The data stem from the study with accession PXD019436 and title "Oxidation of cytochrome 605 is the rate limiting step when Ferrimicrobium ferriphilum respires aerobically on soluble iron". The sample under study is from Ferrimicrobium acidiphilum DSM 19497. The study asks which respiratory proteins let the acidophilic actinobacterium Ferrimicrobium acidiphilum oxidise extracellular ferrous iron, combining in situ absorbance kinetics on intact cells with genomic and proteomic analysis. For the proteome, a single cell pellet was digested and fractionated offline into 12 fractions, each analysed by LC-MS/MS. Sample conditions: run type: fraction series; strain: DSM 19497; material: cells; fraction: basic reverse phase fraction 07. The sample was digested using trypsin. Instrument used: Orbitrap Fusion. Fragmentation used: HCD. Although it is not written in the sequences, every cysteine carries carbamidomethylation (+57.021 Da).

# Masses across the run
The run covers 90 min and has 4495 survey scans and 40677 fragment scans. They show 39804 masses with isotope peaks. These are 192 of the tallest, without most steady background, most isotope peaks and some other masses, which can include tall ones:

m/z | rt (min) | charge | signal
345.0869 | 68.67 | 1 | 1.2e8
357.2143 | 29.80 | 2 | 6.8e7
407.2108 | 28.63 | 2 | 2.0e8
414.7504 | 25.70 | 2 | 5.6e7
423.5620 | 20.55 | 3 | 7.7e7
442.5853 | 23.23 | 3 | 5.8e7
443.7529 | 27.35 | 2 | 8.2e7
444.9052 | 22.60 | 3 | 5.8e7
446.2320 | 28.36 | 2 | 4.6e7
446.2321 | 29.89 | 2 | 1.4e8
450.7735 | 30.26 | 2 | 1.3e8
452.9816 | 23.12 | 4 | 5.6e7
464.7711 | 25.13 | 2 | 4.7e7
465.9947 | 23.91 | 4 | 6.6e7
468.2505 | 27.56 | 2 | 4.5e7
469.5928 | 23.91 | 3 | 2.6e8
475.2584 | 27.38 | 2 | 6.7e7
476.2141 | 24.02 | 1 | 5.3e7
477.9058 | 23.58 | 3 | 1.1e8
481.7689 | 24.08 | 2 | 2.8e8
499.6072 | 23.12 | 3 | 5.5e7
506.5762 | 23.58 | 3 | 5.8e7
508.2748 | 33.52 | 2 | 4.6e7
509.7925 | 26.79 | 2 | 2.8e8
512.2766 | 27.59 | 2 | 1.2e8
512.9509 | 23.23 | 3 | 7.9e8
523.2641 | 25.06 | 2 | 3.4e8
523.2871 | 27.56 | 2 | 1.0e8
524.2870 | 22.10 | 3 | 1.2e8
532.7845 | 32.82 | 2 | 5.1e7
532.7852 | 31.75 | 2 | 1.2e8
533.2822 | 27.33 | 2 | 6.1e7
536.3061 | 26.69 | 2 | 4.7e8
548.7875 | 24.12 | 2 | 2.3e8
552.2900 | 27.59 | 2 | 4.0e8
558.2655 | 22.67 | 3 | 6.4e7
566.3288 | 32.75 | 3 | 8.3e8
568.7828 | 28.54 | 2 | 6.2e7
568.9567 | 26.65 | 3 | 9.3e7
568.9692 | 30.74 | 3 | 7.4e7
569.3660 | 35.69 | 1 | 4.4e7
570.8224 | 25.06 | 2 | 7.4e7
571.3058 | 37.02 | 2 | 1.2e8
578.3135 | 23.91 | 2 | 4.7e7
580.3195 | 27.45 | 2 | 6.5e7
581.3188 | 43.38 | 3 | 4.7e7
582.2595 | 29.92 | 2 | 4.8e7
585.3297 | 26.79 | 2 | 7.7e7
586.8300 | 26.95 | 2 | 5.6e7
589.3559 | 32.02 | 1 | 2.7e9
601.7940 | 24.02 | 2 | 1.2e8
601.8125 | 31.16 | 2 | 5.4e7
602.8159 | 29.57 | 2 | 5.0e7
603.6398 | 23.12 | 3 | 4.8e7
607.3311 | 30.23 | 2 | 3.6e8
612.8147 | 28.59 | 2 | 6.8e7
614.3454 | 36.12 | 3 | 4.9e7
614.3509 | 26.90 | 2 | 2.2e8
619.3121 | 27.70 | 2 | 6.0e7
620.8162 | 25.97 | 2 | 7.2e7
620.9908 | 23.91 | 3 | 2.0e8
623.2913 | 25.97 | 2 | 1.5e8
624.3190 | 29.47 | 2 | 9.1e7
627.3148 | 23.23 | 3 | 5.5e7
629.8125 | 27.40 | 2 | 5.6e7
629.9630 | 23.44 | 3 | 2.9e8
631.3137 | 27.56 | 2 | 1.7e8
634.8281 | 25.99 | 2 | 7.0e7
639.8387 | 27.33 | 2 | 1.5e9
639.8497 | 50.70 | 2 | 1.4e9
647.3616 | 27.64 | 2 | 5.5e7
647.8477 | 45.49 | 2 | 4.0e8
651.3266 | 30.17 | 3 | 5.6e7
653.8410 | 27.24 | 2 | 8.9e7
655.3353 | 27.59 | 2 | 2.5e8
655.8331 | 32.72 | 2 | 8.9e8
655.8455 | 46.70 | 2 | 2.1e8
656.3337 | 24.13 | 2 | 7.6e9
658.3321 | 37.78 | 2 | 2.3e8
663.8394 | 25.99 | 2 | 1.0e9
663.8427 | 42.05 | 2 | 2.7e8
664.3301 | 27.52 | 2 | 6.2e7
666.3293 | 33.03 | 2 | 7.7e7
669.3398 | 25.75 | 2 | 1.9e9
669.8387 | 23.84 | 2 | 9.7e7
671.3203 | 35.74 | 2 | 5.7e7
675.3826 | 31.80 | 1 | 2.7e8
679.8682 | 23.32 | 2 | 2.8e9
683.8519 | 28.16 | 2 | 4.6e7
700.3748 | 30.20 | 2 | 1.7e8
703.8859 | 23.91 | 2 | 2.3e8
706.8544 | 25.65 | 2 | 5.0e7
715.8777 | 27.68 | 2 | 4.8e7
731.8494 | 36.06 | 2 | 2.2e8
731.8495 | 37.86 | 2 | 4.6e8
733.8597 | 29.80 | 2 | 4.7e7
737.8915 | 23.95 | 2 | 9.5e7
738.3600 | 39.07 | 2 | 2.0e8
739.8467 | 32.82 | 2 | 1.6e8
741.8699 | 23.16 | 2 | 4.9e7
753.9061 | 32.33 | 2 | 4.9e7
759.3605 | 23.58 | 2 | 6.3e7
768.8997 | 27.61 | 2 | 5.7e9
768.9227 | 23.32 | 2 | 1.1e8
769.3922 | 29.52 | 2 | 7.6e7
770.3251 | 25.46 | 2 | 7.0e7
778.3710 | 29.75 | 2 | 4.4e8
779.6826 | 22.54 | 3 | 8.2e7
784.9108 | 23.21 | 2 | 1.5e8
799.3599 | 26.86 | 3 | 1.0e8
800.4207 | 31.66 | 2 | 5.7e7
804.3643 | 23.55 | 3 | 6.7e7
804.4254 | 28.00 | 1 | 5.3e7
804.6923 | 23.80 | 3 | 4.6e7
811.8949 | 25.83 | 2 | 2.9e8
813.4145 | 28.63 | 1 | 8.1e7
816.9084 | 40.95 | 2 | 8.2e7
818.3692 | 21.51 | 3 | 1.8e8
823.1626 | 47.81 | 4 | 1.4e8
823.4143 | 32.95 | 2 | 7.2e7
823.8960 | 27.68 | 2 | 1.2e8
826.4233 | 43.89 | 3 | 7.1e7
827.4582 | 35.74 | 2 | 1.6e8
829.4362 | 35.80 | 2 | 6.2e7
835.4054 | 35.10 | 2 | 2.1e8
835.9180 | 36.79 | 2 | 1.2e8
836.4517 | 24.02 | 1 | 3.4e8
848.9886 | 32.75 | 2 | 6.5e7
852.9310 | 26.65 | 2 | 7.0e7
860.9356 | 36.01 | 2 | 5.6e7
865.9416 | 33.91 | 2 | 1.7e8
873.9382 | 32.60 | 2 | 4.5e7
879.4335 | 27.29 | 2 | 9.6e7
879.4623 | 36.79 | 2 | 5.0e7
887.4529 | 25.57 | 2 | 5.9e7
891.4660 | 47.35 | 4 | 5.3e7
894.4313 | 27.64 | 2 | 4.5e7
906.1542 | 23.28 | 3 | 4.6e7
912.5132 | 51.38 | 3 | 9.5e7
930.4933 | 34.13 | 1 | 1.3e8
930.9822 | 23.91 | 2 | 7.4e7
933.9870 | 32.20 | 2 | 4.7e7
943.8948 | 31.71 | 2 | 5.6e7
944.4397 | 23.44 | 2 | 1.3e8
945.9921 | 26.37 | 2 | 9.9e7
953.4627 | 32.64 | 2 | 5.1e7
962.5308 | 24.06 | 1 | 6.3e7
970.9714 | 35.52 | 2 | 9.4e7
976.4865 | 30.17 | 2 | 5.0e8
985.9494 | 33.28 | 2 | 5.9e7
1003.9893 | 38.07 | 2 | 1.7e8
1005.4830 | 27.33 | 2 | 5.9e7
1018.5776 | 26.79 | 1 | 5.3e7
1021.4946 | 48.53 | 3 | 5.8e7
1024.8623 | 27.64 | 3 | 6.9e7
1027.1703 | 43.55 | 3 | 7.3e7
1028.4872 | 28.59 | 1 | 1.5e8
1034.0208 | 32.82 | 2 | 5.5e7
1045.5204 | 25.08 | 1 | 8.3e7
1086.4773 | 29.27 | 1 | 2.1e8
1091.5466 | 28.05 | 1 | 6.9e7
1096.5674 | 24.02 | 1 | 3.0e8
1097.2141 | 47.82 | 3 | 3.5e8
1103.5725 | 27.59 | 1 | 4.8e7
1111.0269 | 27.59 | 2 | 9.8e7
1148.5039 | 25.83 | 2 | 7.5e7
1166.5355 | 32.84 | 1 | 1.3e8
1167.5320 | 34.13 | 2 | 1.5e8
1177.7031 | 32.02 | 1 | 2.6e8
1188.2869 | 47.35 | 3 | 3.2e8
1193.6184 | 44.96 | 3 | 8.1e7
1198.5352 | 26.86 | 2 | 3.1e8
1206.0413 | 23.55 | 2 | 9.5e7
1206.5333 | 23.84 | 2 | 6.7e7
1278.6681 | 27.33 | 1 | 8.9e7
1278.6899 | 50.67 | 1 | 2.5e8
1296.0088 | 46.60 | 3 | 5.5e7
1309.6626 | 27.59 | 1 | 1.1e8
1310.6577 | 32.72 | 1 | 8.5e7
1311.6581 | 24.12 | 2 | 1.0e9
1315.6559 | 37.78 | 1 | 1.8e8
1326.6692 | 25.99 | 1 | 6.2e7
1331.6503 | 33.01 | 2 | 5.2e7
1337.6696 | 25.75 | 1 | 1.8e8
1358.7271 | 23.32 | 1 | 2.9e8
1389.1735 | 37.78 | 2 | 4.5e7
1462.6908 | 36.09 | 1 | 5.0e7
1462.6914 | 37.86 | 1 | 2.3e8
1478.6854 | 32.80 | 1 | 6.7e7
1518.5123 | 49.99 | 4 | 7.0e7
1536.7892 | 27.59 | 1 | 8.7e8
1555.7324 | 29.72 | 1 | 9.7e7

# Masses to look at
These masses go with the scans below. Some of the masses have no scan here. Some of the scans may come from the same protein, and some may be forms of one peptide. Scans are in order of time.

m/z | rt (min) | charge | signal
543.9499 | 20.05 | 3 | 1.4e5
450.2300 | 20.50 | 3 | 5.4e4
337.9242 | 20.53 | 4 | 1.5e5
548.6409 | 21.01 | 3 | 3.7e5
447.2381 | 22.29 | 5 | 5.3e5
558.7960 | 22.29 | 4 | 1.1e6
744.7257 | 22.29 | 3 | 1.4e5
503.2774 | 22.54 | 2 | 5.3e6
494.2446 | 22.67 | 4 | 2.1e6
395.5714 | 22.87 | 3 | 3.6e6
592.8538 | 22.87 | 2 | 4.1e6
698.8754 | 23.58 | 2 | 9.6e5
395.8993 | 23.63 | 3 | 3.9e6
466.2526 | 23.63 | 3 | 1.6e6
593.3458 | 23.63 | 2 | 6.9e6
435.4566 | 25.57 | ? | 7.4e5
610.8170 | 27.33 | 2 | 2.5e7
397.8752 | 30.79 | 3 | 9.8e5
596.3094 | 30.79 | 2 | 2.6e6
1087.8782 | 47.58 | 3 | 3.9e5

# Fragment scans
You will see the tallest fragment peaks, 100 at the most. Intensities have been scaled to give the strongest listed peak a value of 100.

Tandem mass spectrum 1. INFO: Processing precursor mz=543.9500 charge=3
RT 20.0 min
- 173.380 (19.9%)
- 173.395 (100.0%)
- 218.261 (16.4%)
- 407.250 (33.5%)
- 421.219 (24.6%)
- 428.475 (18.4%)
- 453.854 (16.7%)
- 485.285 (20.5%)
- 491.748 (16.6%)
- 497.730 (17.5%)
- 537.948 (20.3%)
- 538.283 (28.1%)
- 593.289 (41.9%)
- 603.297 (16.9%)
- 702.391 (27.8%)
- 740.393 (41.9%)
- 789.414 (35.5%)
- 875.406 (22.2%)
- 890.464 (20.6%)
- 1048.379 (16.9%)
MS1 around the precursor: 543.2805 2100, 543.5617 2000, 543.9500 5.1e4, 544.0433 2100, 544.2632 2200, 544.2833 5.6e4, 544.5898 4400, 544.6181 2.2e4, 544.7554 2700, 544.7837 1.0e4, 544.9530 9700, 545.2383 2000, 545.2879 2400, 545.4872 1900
What each peak is: 702.391 y6, 789.414 y7, 890.464 y8, 407.250 b3, 740.393 b6, 421.219 b7^2+, 593.289 b10^2+, 603.297 y11-H2O^2+, 537.948 parent-H2O^3+, 538.283 parent-NH3^3+
Proposed sequence: RHLFGETSEQVAQK, probability 0.90

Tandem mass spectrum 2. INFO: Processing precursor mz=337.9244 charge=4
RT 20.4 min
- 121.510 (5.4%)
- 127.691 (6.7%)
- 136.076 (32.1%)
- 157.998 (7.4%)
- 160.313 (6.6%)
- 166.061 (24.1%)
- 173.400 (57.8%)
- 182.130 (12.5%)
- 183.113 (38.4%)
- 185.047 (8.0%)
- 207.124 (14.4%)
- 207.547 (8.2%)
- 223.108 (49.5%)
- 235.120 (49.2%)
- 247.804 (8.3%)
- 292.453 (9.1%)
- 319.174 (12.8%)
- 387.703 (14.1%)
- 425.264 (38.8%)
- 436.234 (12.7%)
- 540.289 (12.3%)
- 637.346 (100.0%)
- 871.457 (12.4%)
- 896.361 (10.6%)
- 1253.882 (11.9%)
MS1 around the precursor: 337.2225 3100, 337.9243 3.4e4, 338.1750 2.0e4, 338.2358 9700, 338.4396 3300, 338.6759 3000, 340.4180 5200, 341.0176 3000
What each peak is: 425.264 y3, 540.289 y4, 637.346 y5, 319.174 y5^2+, 387.703 y6^2+, 871.457 y7, 436.234 y7^2+, 207.124 internal PH-CO, 235.120 internal PH, 136.076 Imm-Y
Proposed sequence: QVSYPHPDHLR, probability 0.99

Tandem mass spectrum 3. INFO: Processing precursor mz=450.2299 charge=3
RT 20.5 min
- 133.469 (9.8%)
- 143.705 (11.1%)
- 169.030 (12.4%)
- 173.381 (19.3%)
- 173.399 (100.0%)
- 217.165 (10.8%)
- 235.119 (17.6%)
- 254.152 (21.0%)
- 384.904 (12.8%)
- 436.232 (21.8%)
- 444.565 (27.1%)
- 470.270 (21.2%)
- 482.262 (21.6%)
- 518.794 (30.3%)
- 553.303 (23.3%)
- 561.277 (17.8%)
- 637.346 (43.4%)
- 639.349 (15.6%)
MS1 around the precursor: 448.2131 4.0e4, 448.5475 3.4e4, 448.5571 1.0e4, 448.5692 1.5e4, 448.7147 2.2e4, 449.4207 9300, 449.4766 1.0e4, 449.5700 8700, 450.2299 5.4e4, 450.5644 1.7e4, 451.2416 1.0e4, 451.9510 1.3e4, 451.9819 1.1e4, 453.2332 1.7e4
What each peak is: 637.346 y5, 436.232 y7^2+, 561.277 y9^2+
Proposed sequence: QVSYPHPDHLR, probability 0.90

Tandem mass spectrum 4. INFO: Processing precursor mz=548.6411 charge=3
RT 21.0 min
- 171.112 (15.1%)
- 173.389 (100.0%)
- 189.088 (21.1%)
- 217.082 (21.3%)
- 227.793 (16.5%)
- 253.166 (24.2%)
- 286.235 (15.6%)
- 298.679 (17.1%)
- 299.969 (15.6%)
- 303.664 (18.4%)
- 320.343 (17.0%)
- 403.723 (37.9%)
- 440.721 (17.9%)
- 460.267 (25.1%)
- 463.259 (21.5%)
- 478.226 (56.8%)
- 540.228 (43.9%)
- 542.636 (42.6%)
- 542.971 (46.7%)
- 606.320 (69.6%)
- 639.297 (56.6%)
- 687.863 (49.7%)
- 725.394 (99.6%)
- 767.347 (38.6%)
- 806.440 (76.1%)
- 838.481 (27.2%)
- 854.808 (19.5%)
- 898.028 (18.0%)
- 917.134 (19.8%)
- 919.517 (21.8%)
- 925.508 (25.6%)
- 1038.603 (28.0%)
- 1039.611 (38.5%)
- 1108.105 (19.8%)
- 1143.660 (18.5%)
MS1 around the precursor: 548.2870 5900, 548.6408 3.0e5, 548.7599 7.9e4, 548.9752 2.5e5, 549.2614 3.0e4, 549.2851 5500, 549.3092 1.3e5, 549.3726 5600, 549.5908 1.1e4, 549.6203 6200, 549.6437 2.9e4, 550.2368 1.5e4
What each peak is: 478.226 y4, 606.320 y5, 303.664 y5^2+, 806.440 y7, 403.723 y7^2+, 919.517 y8, 460.267 y8^2+, 687.863 y12^2+, 298.679 b5^2+, 725.394 b6, 838.481 b7, 925.508 b8, 463.259 b8^2+, 1038.603 b9, 253.166 b2-NH3, 542.636 parent-H2O^3+, 542.971 parent-NH3^3+, 189.088 internal ES-CO, 217.082 internal ES
Proposed sequence: LRPTQEISLKESSR, probability 0.99

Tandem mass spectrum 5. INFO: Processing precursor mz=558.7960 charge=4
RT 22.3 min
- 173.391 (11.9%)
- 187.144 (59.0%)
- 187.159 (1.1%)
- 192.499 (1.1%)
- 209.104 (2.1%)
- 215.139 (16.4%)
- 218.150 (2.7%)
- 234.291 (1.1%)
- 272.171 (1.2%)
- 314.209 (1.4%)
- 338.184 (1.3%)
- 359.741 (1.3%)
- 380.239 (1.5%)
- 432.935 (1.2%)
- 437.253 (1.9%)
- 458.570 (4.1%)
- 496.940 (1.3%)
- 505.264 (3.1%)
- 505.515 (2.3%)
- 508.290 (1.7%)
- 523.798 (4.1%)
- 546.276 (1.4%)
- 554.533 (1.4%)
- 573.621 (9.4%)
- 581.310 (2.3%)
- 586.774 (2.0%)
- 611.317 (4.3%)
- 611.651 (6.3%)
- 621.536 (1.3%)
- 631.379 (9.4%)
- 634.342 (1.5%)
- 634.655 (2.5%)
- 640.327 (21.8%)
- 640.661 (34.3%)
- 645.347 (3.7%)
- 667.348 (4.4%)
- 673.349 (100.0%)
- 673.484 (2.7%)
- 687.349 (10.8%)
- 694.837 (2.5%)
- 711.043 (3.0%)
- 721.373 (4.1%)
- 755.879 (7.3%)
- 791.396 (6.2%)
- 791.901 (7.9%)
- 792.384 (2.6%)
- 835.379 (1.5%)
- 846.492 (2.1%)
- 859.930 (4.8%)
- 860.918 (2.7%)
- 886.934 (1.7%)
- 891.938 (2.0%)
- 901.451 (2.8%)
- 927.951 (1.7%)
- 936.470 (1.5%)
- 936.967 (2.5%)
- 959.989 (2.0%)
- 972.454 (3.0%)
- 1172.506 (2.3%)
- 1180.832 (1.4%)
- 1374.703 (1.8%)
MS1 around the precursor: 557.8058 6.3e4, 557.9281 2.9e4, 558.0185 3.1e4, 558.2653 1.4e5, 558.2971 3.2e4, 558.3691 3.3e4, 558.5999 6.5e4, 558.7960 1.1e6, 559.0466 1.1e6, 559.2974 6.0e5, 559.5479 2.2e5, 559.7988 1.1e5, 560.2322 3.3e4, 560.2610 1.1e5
What each peak is: 218.150 y2, 631.379 y7, 380.239 y8^2+, 523.798 y11^2+, 581.310 y12^2+, 687.349 y14^2+, 458.570 y14^3+, 755.879 y15^2+, 791.396 y16^2+, 859.930 y17^2+, 573.621 y17^3+, 611.317 y18^3+, 959.989 y19^2+, 640.327 y19^3+, 673.349 y20^3+, 505.264 y20^4+, 711.043 y21^3+, 215.139 b2, 314.209 b3, 634.655 b19^3+, 891.938 b18-H2O^2+, 187.144 a2, 209.104 internal HA, 338.184 internal SIH, 437.253 internal VSIH, 505.515 y20^4+ 13C, 611.651 y18^3+ 13C, 640.661 y19^3+ 13C, 791.901 y16^2+ 13C
Proposed sequence: TIVSIHAHPDDEASKGAATIAK, probability 0.99

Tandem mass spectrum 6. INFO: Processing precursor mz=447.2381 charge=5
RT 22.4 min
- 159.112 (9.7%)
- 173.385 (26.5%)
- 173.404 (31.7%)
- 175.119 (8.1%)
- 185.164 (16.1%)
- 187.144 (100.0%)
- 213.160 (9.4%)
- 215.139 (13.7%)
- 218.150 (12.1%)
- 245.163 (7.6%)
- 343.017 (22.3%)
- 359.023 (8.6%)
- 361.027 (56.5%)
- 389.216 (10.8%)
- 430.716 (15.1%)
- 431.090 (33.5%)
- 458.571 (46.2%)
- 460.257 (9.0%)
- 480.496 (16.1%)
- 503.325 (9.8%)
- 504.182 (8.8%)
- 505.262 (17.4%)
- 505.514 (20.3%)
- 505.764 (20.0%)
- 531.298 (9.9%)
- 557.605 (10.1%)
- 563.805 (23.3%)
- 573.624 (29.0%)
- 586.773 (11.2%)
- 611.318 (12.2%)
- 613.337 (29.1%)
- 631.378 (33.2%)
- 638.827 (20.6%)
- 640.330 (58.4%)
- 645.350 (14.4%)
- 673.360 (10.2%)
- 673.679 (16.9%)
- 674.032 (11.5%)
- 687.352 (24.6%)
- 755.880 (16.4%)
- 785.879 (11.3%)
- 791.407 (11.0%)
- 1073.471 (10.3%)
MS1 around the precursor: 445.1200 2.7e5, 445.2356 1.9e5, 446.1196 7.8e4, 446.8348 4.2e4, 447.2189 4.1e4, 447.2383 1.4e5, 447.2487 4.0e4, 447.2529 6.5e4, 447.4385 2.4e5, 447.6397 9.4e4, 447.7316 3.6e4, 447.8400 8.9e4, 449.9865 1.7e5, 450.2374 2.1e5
Same neutral mass as scan 5, in a different charge state and at about the same time. Shared peaks include scan 5's y14^2+, y14^3+, y15^2+, y16^2+, y17^3+, y18^3+, y19^3+ and y20^3+.
What each peak is: 218.150 y2, 503.325 y5, 631.378 y7, 638.827 y13^2+, 687.352 y14^2+, 458.571 y14^3+, 755.880 y15^2+, 791.407 y16^2+, 573.624 y17^3+, 611.318 y18^3+, 640.330 y19^3+, 673.360 y20^3+, 215.139 b2, 187.144 a2, 185.164 internal IV-CO, 213.160 internal IV
Proposed sequence: TIVSIHAHPDDEASKGAATIAK, probability 0.99

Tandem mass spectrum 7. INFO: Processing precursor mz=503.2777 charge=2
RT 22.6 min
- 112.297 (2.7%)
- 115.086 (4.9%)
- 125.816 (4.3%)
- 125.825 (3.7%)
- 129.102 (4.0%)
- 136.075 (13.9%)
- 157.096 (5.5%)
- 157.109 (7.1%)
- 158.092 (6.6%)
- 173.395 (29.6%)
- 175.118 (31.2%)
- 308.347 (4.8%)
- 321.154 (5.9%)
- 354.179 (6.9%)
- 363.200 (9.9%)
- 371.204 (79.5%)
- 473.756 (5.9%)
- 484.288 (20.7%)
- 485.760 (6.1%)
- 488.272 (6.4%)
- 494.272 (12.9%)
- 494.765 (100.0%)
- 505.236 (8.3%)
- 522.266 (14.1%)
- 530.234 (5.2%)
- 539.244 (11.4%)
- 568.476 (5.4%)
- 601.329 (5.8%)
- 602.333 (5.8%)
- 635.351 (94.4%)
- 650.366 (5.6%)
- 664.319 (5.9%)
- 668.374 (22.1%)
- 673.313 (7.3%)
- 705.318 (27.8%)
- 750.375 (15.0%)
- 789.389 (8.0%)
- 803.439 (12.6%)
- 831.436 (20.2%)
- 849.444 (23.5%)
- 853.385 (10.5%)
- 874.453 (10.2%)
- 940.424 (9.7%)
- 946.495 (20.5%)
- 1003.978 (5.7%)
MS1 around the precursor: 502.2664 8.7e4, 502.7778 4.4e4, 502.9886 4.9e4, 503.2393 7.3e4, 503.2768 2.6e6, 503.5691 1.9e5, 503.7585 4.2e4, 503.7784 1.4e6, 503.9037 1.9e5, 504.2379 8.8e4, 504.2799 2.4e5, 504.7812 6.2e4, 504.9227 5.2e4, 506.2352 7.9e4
What each peak is: 175.118 y1, 522.266 y4, 635.351 y5, 750.375 y6, 849.444 y7, 371.204 b3, 484.288 b4, 668.374 b6, 831.436 b7, 157.109 y1-H2O, 158.092 y1-NH3, 321.154 y2-NH3, 505.236 y4-NH3, 354.179 b3-NH3, 650.366 b6-H2O, 803.439 a7, 494.272 parent-H2O^2+, 494.765 parent-NH3^2+, 136.075 Imm-Y
Proposed sequence: RVDIPSYR, probability 0.99

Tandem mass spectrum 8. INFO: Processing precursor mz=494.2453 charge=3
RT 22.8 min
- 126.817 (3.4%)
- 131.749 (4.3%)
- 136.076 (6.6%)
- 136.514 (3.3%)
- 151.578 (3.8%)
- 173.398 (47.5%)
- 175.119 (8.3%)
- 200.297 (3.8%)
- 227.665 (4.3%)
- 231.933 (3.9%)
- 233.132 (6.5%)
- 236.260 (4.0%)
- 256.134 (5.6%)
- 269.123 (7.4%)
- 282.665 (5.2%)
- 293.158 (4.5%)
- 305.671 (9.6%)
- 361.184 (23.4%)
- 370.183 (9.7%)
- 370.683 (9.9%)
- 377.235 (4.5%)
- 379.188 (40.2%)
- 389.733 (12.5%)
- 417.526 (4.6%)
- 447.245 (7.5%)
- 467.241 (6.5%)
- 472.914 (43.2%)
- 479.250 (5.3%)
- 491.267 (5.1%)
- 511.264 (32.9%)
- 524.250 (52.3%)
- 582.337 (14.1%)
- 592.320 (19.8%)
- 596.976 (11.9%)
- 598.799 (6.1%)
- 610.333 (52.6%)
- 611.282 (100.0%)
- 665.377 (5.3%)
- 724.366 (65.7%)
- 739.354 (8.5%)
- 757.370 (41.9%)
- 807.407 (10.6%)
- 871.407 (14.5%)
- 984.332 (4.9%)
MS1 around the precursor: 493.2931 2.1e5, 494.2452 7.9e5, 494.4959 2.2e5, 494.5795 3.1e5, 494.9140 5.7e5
What each peak is: 175.119 y1, 361.184 y3, 524.250 y4, 611.282 y5, 724.366 y6, 871.407 y7, 511.264 b4, 256.134 b4^2+, 610.333 b5, 305.671 b5^2+, 757.370 b6, 379.188 b6^2+, 479.250 b8^2+, 807.407 y7-CH4SO, 269.123 b2-NH3, 592.320 b5-H2O, 739.354 b6-H2O, 370.183 b6-H2O^2+, 582.337 a5, 472.914 parent-CH4SO^3+, 136.076 Imm-Y
Proposed sequence: ERPQVM[+15.9949]ISYGER, probability 0.99

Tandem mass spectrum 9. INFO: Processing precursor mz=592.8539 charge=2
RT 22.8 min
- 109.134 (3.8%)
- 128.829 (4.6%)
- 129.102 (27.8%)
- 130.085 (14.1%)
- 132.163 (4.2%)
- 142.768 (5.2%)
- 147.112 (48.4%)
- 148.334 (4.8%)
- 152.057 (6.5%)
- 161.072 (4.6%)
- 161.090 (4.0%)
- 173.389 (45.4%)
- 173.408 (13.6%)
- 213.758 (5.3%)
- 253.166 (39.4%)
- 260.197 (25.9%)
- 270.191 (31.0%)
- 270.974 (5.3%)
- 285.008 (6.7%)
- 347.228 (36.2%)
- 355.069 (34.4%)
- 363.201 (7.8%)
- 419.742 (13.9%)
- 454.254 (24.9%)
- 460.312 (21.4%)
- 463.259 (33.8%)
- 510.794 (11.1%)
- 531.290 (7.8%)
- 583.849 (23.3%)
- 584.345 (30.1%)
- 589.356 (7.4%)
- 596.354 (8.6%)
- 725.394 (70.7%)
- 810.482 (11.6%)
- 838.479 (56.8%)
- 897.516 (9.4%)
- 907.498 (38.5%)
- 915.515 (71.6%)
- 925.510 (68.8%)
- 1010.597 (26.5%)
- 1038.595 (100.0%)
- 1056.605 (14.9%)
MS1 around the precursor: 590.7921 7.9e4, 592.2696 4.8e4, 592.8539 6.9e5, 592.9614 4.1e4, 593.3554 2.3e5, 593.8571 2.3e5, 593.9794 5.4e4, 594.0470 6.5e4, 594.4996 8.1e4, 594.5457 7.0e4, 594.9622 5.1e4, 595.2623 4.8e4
Against scan 4, the neutral mass is about 459.21 Da lighter. Recurring here: scan 4's b6, b7, b8, b8^2+ and b9. Moved by the same mass: scan 4's y5 to 147.112 (y1 here), y7 to 347.228 (y3 here), y8 to 460.312 (y4 here).
What each peak is: 147.112 y1, 260.197 y2, 347.228 y3, 460.312 y4, 589.356 y5, 915.515 y8, 270.191 b2, 596.354 b5, 725.394 b6, 363.201 b6^2+, 838.479 b7, 419.742 b7^2+, 925.510 b8, 463.259 b8^2+, 1038.595 b9, 129.102 y1-H2O, 130.085 y1-NH3, 253.166 b2-NH3, 907.498 b8-H2O, 454.254 b8-H2O^2+, 510.794 b9-H2O^2+, 810.482 a7, 897.516 a8, 1010.597 a9, 583.849 parent-H2O^2+, 584.345 parent-NH3^2+
Proposed sequence: LRPTQEISLK, probability 0.99

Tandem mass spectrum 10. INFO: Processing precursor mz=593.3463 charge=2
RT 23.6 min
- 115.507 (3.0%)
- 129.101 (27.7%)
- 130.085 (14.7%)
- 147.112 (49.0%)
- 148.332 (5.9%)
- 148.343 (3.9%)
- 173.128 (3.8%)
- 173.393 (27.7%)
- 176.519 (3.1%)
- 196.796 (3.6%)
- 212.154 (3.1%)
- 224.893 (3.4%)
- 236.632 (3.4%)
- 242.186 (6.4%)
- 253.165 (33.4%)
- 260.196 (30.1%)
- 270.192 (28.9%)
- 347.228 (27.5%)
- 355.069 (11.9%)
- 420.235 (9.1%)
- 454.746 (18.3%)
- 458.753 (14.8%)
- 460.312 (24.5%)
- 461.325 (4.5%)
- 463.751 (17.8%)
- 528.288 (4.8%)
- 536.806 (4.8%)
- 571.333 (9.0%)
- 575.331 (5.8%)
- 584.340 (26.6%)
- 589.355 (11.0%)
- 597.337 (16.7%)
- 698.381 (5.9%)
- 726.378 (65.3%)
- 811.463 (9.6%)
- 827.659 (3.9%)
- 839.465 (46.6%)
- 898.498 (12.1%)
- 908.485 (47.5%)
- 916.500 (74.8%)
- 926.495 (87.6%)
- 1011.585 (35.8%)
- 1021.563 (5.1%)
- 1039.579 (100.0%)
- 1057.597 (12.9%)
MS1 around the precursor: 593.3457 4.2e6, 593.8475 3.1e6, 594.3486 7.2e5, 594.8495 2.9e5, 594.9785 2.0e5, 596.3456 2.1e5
Compared with scan 9, the neutral mass is about 0.98 Da heavier. Recurring here: scan 9's b2, y1, y2, y3, y4 and y5. Shifted by that mass, divided by the ion's charge: scan 9's b5 to 597.337, b6 to 726.378, b7 to 839.465, b7^2+ to 420.235, b8 to 926.495.
What each peak is: 147.112 y1, 260.196 y2, 347.228 y3, 460.312 y4, 589.355 y5, 916.500 y8, 458.753 y8^2+, 536.806 y9^2+, 270.192 b2, 597.337 b5, 726.378 b6, 839.465 b7, 420.235 b7^2+, 926.495 b8, 463.751 b8^2+, 1039.579 b9, 129.101 y1-H2O, 130.085 y1-NH3, 242.186 y2-H2O, 898.498 y8-H2O, 528.288 y9-NH3^2+, 253.165 b2-NH3, 908.485 b8-H2O, 454.746 b8-H2O^2+, 1021.563 b9-H2O, 698.381 a6, 811.463 a7, 1011.585 a9, 584.340 parent-H2O^2+
Proposed sequence: LRPTQ[+0.9840]EISLK, probability 0.95

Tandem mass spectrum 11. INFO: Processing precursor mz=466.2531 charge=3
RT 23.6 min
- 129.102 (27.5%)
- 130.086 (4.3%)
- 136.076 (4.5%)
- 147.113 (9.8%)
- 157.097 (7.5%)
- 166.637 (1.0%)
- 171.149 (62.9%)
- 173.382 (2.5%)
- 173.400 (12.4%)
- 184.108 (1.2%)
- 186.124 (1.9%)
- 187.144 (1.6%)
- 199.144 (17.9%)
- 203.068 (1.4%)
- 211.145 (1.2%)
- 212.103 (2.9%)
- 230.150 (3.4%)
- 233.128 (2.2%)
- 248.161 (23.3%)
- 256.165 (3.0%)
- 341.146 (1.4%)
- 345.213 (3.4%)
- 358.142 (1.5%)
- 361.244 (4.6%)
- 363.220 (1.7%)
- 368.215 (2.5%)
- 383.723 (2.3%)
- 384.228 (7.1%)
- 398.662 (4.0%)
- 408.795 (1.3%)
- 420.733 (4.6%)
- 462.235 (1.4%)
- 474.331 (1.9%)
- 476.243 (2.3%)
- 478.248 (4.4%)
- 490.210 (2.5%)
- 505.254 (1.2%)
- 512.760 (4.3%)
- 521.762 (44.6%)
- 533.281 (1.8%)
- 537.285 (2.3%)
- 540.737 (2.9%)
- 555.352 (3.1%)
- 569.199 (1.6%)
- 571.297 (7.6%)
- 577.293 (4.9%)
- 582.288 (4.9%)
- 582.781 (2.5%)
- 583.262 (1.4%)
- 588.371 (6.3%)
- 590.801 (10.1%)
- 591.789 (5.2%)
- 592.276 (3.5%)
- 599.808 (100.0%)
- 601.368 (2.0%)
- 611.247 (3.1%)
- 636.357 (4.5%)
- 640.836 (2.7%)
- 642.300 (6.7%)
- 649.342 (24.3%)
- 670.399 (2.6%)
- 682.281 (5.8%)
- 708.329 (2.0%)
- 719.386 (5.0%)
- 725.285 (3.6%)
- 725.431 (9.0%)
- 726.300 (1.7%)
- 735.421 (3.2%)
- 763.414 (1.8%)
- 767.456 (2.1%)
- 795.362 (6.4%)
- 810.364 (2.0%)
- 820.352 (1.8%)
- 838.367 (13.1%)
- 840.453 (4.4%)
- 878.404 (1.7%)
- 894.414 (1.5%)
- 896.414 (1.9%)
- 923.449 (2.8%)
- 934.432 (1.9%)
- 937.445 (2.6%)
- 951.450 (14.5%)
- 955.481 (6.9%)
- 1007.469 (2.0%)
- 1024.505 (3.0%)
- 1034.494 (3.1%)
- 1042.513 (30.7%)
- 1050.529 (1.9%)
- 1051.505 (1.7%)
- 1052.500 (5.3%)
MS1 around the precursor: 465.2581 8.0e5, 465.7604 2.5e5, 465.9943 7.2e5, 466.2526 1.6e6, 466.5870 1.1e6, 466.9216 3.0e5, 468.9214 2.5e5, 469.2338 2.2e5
What each peak is: 147.113 y1, 248.161 y2, 361.244 y3, 474.331 y4, 588.371 y5, 725.431 y6, 363.220 y6^2+, 840.453 y7, 420.733 y7^2+, 955.481 y8, 478.248 y8^2+, 1042.513 y9, 521.762 y9^2+, 571.297 y10^2+, 599.808 y11^2+, 649.342 y12^2+, 199.144 b2, 256.165 b3, 129.102 y1-H2O, 130.086 y1-NH3, 230.150 y2-H2O, 1024.505 y9-H2O, 512.760 y9-H2O^2+, 590.801 y11-H2O^2+, 171.149 a2, 157.097 internal VG, 203.068 internal SD
Proposed sequence: VVGVSDDHNLITK, probability 0.99

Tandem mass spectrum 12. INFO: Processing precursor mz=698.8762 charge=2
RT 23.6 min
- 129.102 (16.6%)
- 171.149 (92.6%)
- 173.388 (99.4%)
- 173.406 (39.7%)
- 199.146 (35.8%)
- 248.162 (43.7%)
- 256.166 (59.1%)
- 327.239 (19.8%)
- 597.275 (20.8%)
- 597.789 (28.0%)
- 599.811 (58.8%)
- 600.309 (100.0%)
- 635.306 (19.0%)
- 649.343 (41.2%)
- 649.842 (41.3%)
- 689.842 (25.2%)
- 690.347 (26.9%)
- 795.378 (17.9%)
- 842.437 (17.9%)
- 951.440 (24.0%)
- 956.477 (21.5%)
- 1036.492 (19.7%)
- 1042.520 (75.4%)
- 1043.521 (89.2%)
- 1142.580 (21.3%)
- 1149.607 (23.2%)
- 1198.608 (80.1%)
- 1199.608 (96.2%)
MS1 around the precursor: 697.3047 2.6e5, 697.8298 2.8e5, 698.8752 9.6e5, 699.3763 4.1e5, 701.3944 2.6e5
Same neutral mass as scan 11, in a different charge state and at about the same time. The peaks in common include that scan's b2, b3, y2, y9, y11^2+ and y12^2+.
What each peak is: 248.162 y2, 1042.520 y9, 1198.608 y11, 599.811 y11^2+, 649.343 y12^2+, 199.146 b2, 256.166 b3, 1036.492 b10, 1149.607 b11, 129.102 y1-H2O, 171.149 a2, 649.842 y12^2+ 13C, 1043.521 y9 13C, 1199.608 y11 13C
Proposed sequence: VVGVSDDHNLITK, probability 0.99

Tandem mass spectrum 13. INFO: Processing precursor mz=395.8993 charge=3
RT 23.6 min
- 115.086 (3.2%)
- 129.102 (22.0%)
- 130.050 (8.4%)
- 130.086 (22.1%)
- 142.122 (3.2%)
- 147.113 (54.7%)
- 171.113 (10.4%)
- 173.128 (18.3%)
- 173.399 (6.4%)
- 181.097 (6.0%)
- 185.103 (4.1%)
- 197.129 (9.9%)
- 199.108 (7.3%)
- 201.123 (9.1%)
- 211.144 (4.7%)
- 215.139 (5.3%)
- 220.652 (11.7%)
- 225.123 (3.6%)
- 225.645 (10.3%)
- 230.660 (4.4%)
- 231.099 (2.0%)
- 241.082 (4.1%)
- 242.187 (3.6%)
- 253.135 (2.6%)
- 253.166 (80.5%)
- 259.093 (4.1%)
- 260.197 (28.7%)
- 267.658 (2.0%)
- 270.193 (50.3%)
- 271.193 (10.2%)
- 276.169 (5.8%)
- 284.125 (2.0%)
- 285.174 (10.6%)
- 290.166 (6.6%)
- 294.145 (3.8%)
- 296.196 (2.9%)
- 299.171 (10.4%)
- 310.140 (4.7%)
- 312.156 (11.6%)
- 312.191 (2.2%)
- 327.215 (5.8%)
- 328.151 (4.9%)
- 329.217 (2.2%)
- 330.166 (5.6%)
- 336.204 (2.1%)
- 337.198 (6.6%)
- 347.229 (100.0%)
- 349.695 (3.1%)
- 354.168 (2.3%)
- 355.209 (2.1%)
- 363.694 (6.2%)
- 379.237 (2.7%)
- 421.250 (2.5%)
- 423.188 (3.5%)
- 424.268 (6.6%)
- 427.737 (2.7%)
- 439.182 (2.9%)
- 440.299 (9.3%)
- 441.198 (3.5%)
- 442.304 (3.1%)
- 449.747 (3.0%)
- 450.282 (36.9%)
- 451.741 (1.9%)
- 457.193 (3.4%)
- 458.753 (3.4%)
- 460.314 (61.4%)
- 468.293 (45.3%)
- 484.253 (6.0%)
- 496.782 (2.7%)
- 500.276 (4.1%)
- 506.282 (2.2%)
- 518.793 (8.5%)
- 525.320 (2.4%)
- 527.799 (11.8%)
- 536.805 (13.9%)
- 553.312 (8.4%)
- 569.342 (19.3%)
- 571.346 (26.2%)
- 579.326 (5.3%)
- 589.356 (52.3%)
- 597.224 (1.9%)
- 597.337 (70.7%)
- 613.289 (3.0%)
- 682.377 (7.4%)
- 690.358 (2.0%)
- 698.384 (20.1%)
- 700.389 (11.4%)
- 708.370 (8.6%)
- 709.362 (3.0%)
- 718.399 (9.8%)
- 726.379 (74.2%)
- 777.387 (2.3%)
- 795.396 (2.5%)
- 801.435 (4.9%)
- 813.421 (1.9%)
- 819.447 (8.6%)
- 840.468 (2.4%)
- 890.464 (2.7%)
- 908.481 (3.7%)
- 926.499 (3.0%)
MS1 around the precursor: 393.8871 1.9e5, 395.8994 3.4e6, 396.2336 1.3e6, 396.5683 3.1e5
Same neutral mass as scan 10, in a different charge state and at about the same time. Recurring here: that scan's b8, y1, y2, y3, y4, y5, y8^2+ and y9^2+.
What each peak is: 147.113 y1, 260.197 y2, 347.229 y3, 460.314 y4, 230.660 y4^2+, 589.356 y5, 718.399 y6, 819.447 y7, 458.753 y8^2+, 536.805 y9^2+, 270.193 b2, 468.293 b4, 597.337 b5, 299.171 b5^2+, 726.379 b6, 363.694 b6^2+, 926.499 b8, 129.102 y1-H2O, 130.086 y1-NH3, 242.187 y2-H2O, 329.217 y3-H2O, 442.304 y4-H2O, 571.346 y5-H2O, 700.389 y6-H2O, 801.435 y7-H2O, 449.747 y8-H2O^2+, 527.799 y9-H2O^2+, 253.166 b2-NH3, 450.282 b4-H2O, 225.645 b4-H2O^2+, 579.326 b5-H2O, 290.166 b5-H2O^2+, 708.370 b6-H2O, 908.481 b8-H2O, 440.299 a4, 569.342 a5, 698.384 a6, 171.113 internal PT-CO, 173.128 internal IS-CO, 181.097 internal PT-H2O, 199.108 internal PT, 201.123 internal IS, 231.099 internal TQ[+0.9840], 241.082 internal Q[+0.9840]E-H2O, 259.093 internal Q[+0.9840]E, 310.140 internal PTQ[+0.9840]-H2O, 312.156 internal EIS-H2O, 328.151 internal PTQ[+0.9840], 330.166 internal EIS, 337.198 internal RPT-H2O, 355.209 internal RPT, 457.193 internal PTQ[+0.9840]E, 484.253 internal RPTQ[+0.9840]
Proposed sequence: LRPTQ[+0.9840]EISLK, probability 0.99

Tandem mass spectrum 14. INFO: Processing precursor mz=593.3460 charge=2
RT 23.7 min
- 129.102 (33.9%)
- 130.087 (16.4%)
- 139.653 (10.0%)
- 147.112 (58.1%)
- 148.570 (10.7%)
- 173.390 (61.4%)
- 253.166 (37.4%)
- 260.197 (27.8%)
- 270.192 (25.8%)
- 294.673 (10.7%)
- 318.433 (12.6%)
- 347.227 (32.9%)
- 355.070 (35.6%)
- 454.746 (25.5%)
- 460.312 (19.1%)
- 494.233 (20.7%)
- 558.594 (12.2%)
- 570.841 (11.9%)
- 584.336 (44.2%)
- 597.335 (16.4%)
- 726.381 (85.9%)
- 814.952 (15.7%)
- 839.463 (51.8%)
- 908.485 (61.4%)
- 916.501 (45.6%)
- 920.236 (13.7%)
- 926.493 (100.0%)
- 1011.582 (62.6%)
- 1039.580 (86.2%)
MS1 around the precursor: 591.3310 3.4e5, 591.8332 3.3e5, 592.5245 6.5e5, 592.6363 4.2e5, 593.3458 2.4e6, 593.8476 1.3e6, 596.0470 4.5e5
The same precursor as scan 10 and at about the same time. The peaks in common include scan 10's b7, b8, b9, y1, y2, y3, y4 and y8.
What each peak is: 147.112 y1, 260.197 y2, 347.227 y3, 460.312 y4, 916.501 y8, 270.192 b2, 597.335 b5, 726.381 b6, 839.463 b7, 926.493 b8, 1039.580 b9, 129.102 y1-H2O, 130.087 y1-NH3, 253.166 b2-NH3, 908.485 b8-H2O, 454.746 b8-H2O^2+, 1011.582 a9, 584.336 parent-H2O^2+
Proposed sequence: LRPTQ[+0.9840]EISLK, probability 0.95

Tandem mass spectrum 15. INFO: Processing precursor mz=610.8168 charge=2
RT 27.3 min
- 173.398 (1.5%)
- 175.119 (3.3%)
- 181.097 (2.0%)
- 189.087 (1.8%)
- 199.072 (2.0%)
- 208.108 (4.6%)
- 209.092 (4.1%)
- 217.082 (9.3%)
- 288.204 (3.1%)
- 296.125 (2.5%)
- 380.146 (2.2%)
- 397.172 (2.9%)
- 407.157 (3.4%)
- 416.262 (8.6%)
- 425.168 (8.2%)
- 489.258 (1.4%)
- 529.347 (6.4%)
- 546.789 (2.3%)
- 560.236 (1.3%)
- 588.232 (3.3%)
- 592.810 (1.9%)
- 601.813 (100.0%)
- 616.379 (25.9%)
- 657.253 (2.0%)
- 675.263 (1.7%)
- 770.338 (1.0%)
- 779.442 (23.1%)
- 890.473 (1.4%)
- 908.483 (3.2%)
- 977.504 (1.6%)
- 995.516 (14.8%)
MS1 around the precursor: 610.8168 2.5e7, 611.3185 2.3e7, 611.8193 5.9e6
What each peak is: 175.119 y1, 288.204 y2, 416.262 y3, 529.347 y4, 616.379 y5, 779.442 y6, 908.483 y7, 995.516 y8, 546.789 y9^2+, 890.473 y7-H2O, 977.504 y8-H2O, 489.258 y8-H2O^2+, 208.108 b2-H2O, 209.092 b2-NH3, 296.125 b3-NH3, 425.168 b4-NH3, 588.232 b5-NH3, 675.263 b6-NH3, 601.813 parent-H2O^2+, 189.087 internal SE-CO, 199.072 internal SE-H2O, 217.082 internal SE, 380.146 internal SEY
Proposed sequence: QPSEYSIQLR, probability 0.99

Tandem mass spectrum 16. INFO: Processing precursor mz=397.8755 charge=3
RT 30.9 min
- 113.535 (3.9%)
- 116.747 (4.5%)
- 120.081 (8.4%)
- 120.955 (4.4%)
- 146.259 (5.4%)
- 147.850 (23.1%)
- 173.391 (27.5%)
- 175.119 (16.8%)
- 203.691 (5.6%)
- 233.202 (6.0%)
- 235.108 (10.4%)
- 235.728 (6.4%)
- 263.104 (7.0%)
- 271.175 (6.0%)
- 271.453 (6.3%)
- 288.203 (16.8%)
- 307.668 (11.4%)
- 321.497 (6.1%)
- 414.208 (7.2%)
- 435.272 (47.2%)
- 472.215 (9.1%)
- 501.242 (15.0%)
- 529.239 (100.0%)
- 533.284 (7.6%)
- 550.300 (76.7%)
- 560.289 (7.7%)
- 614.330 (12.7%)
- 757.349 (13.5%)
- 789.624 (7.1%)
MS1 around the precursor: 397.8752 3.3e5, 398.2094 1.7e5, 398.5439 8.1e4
What each peak is: 175.119 y1, 288.203 y2, 435.272 y3, 550.300 y4, 472.215 b4, 529.239 b5, 757.349 b7, 271.175 y2-NH3, 501.242 a5, 235.108 internal DF-CO, 263.104 internal DF, 414.208 internal REAG, 120.081 Imm-F
Proposed sequence: DREAGLDFLR, probability 0.99

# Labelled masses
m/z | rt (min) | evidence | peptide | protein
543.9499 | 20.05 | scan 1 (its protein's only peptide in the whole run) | RHLFGETSEQVAQK | tpiA (rests on one peptide)
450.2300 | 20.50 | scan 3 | QVSYPHPDHLR | mca1
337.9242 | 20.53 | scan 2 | QVSYPHPDHLR | mca1
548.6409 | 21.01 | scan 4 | LRPTQEISLKESSR | rpsD
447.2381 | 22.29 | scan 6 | TIVSIHAHPDDEASKGAATIAK | mca1
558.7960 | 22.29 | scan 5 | TIVSIHAHPDDEASKGAATIAK | mca1
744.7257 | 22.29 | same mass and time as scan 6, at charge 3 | TIVSIHAHPDDEASKGAATIAK | mca1
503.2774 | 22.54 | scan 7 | RVDIPSYR | rpsD
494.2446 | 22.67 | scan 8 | ERPQVM[+15.9949]ISYGER | mca1
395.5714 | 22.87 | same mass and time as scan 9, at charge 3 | LRPTQEISLK | rpsD
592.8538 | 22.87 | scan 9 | LRPTQEISLK | rpsD
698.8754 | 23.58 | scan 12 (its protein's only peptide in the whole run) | VVGVSDDHNLITK | yidA1 (rests on one peptide)
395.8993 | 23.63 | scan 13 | LRPTQ[+0.9840]EISLK | rpsD
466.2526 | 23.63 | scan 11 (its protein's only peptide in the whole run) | VVGVSDDHNLITK | yidA1 (rests on one peptide)
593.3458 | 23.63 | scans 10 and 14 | LRPTQ[+0.9840]EISLK | rpsD
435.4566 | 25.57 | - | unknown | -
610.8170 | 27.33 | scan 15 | QPSEYSIQLR | rpsD
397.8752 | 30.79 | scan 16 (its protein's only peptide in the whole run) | DREAGLDFLR | mdlB2 (rests on one peptide)
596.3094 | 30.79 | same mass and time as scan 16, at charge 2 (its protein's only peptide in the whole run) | DREAGLDFLR | mdlB2 (rests on one peptide)
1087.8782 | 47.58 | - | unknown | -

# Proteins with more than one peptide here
- Scans 2, 3, 5, 6 and 8: 3 peptides of Mycothiol S-conjugate amidase (mca1, A0A0D8FYB5). These scans cover residues 7-28 and 123-145 of its 282 residues.
- Scans 4, 7, 9, 10, 13, 14 and 15: 4 peptides of Small ribosomal subunit protein uS4 (rpsD, A0A0D8FYR5). These scans cover residues 50-59 and 132-153 of its 208 residues.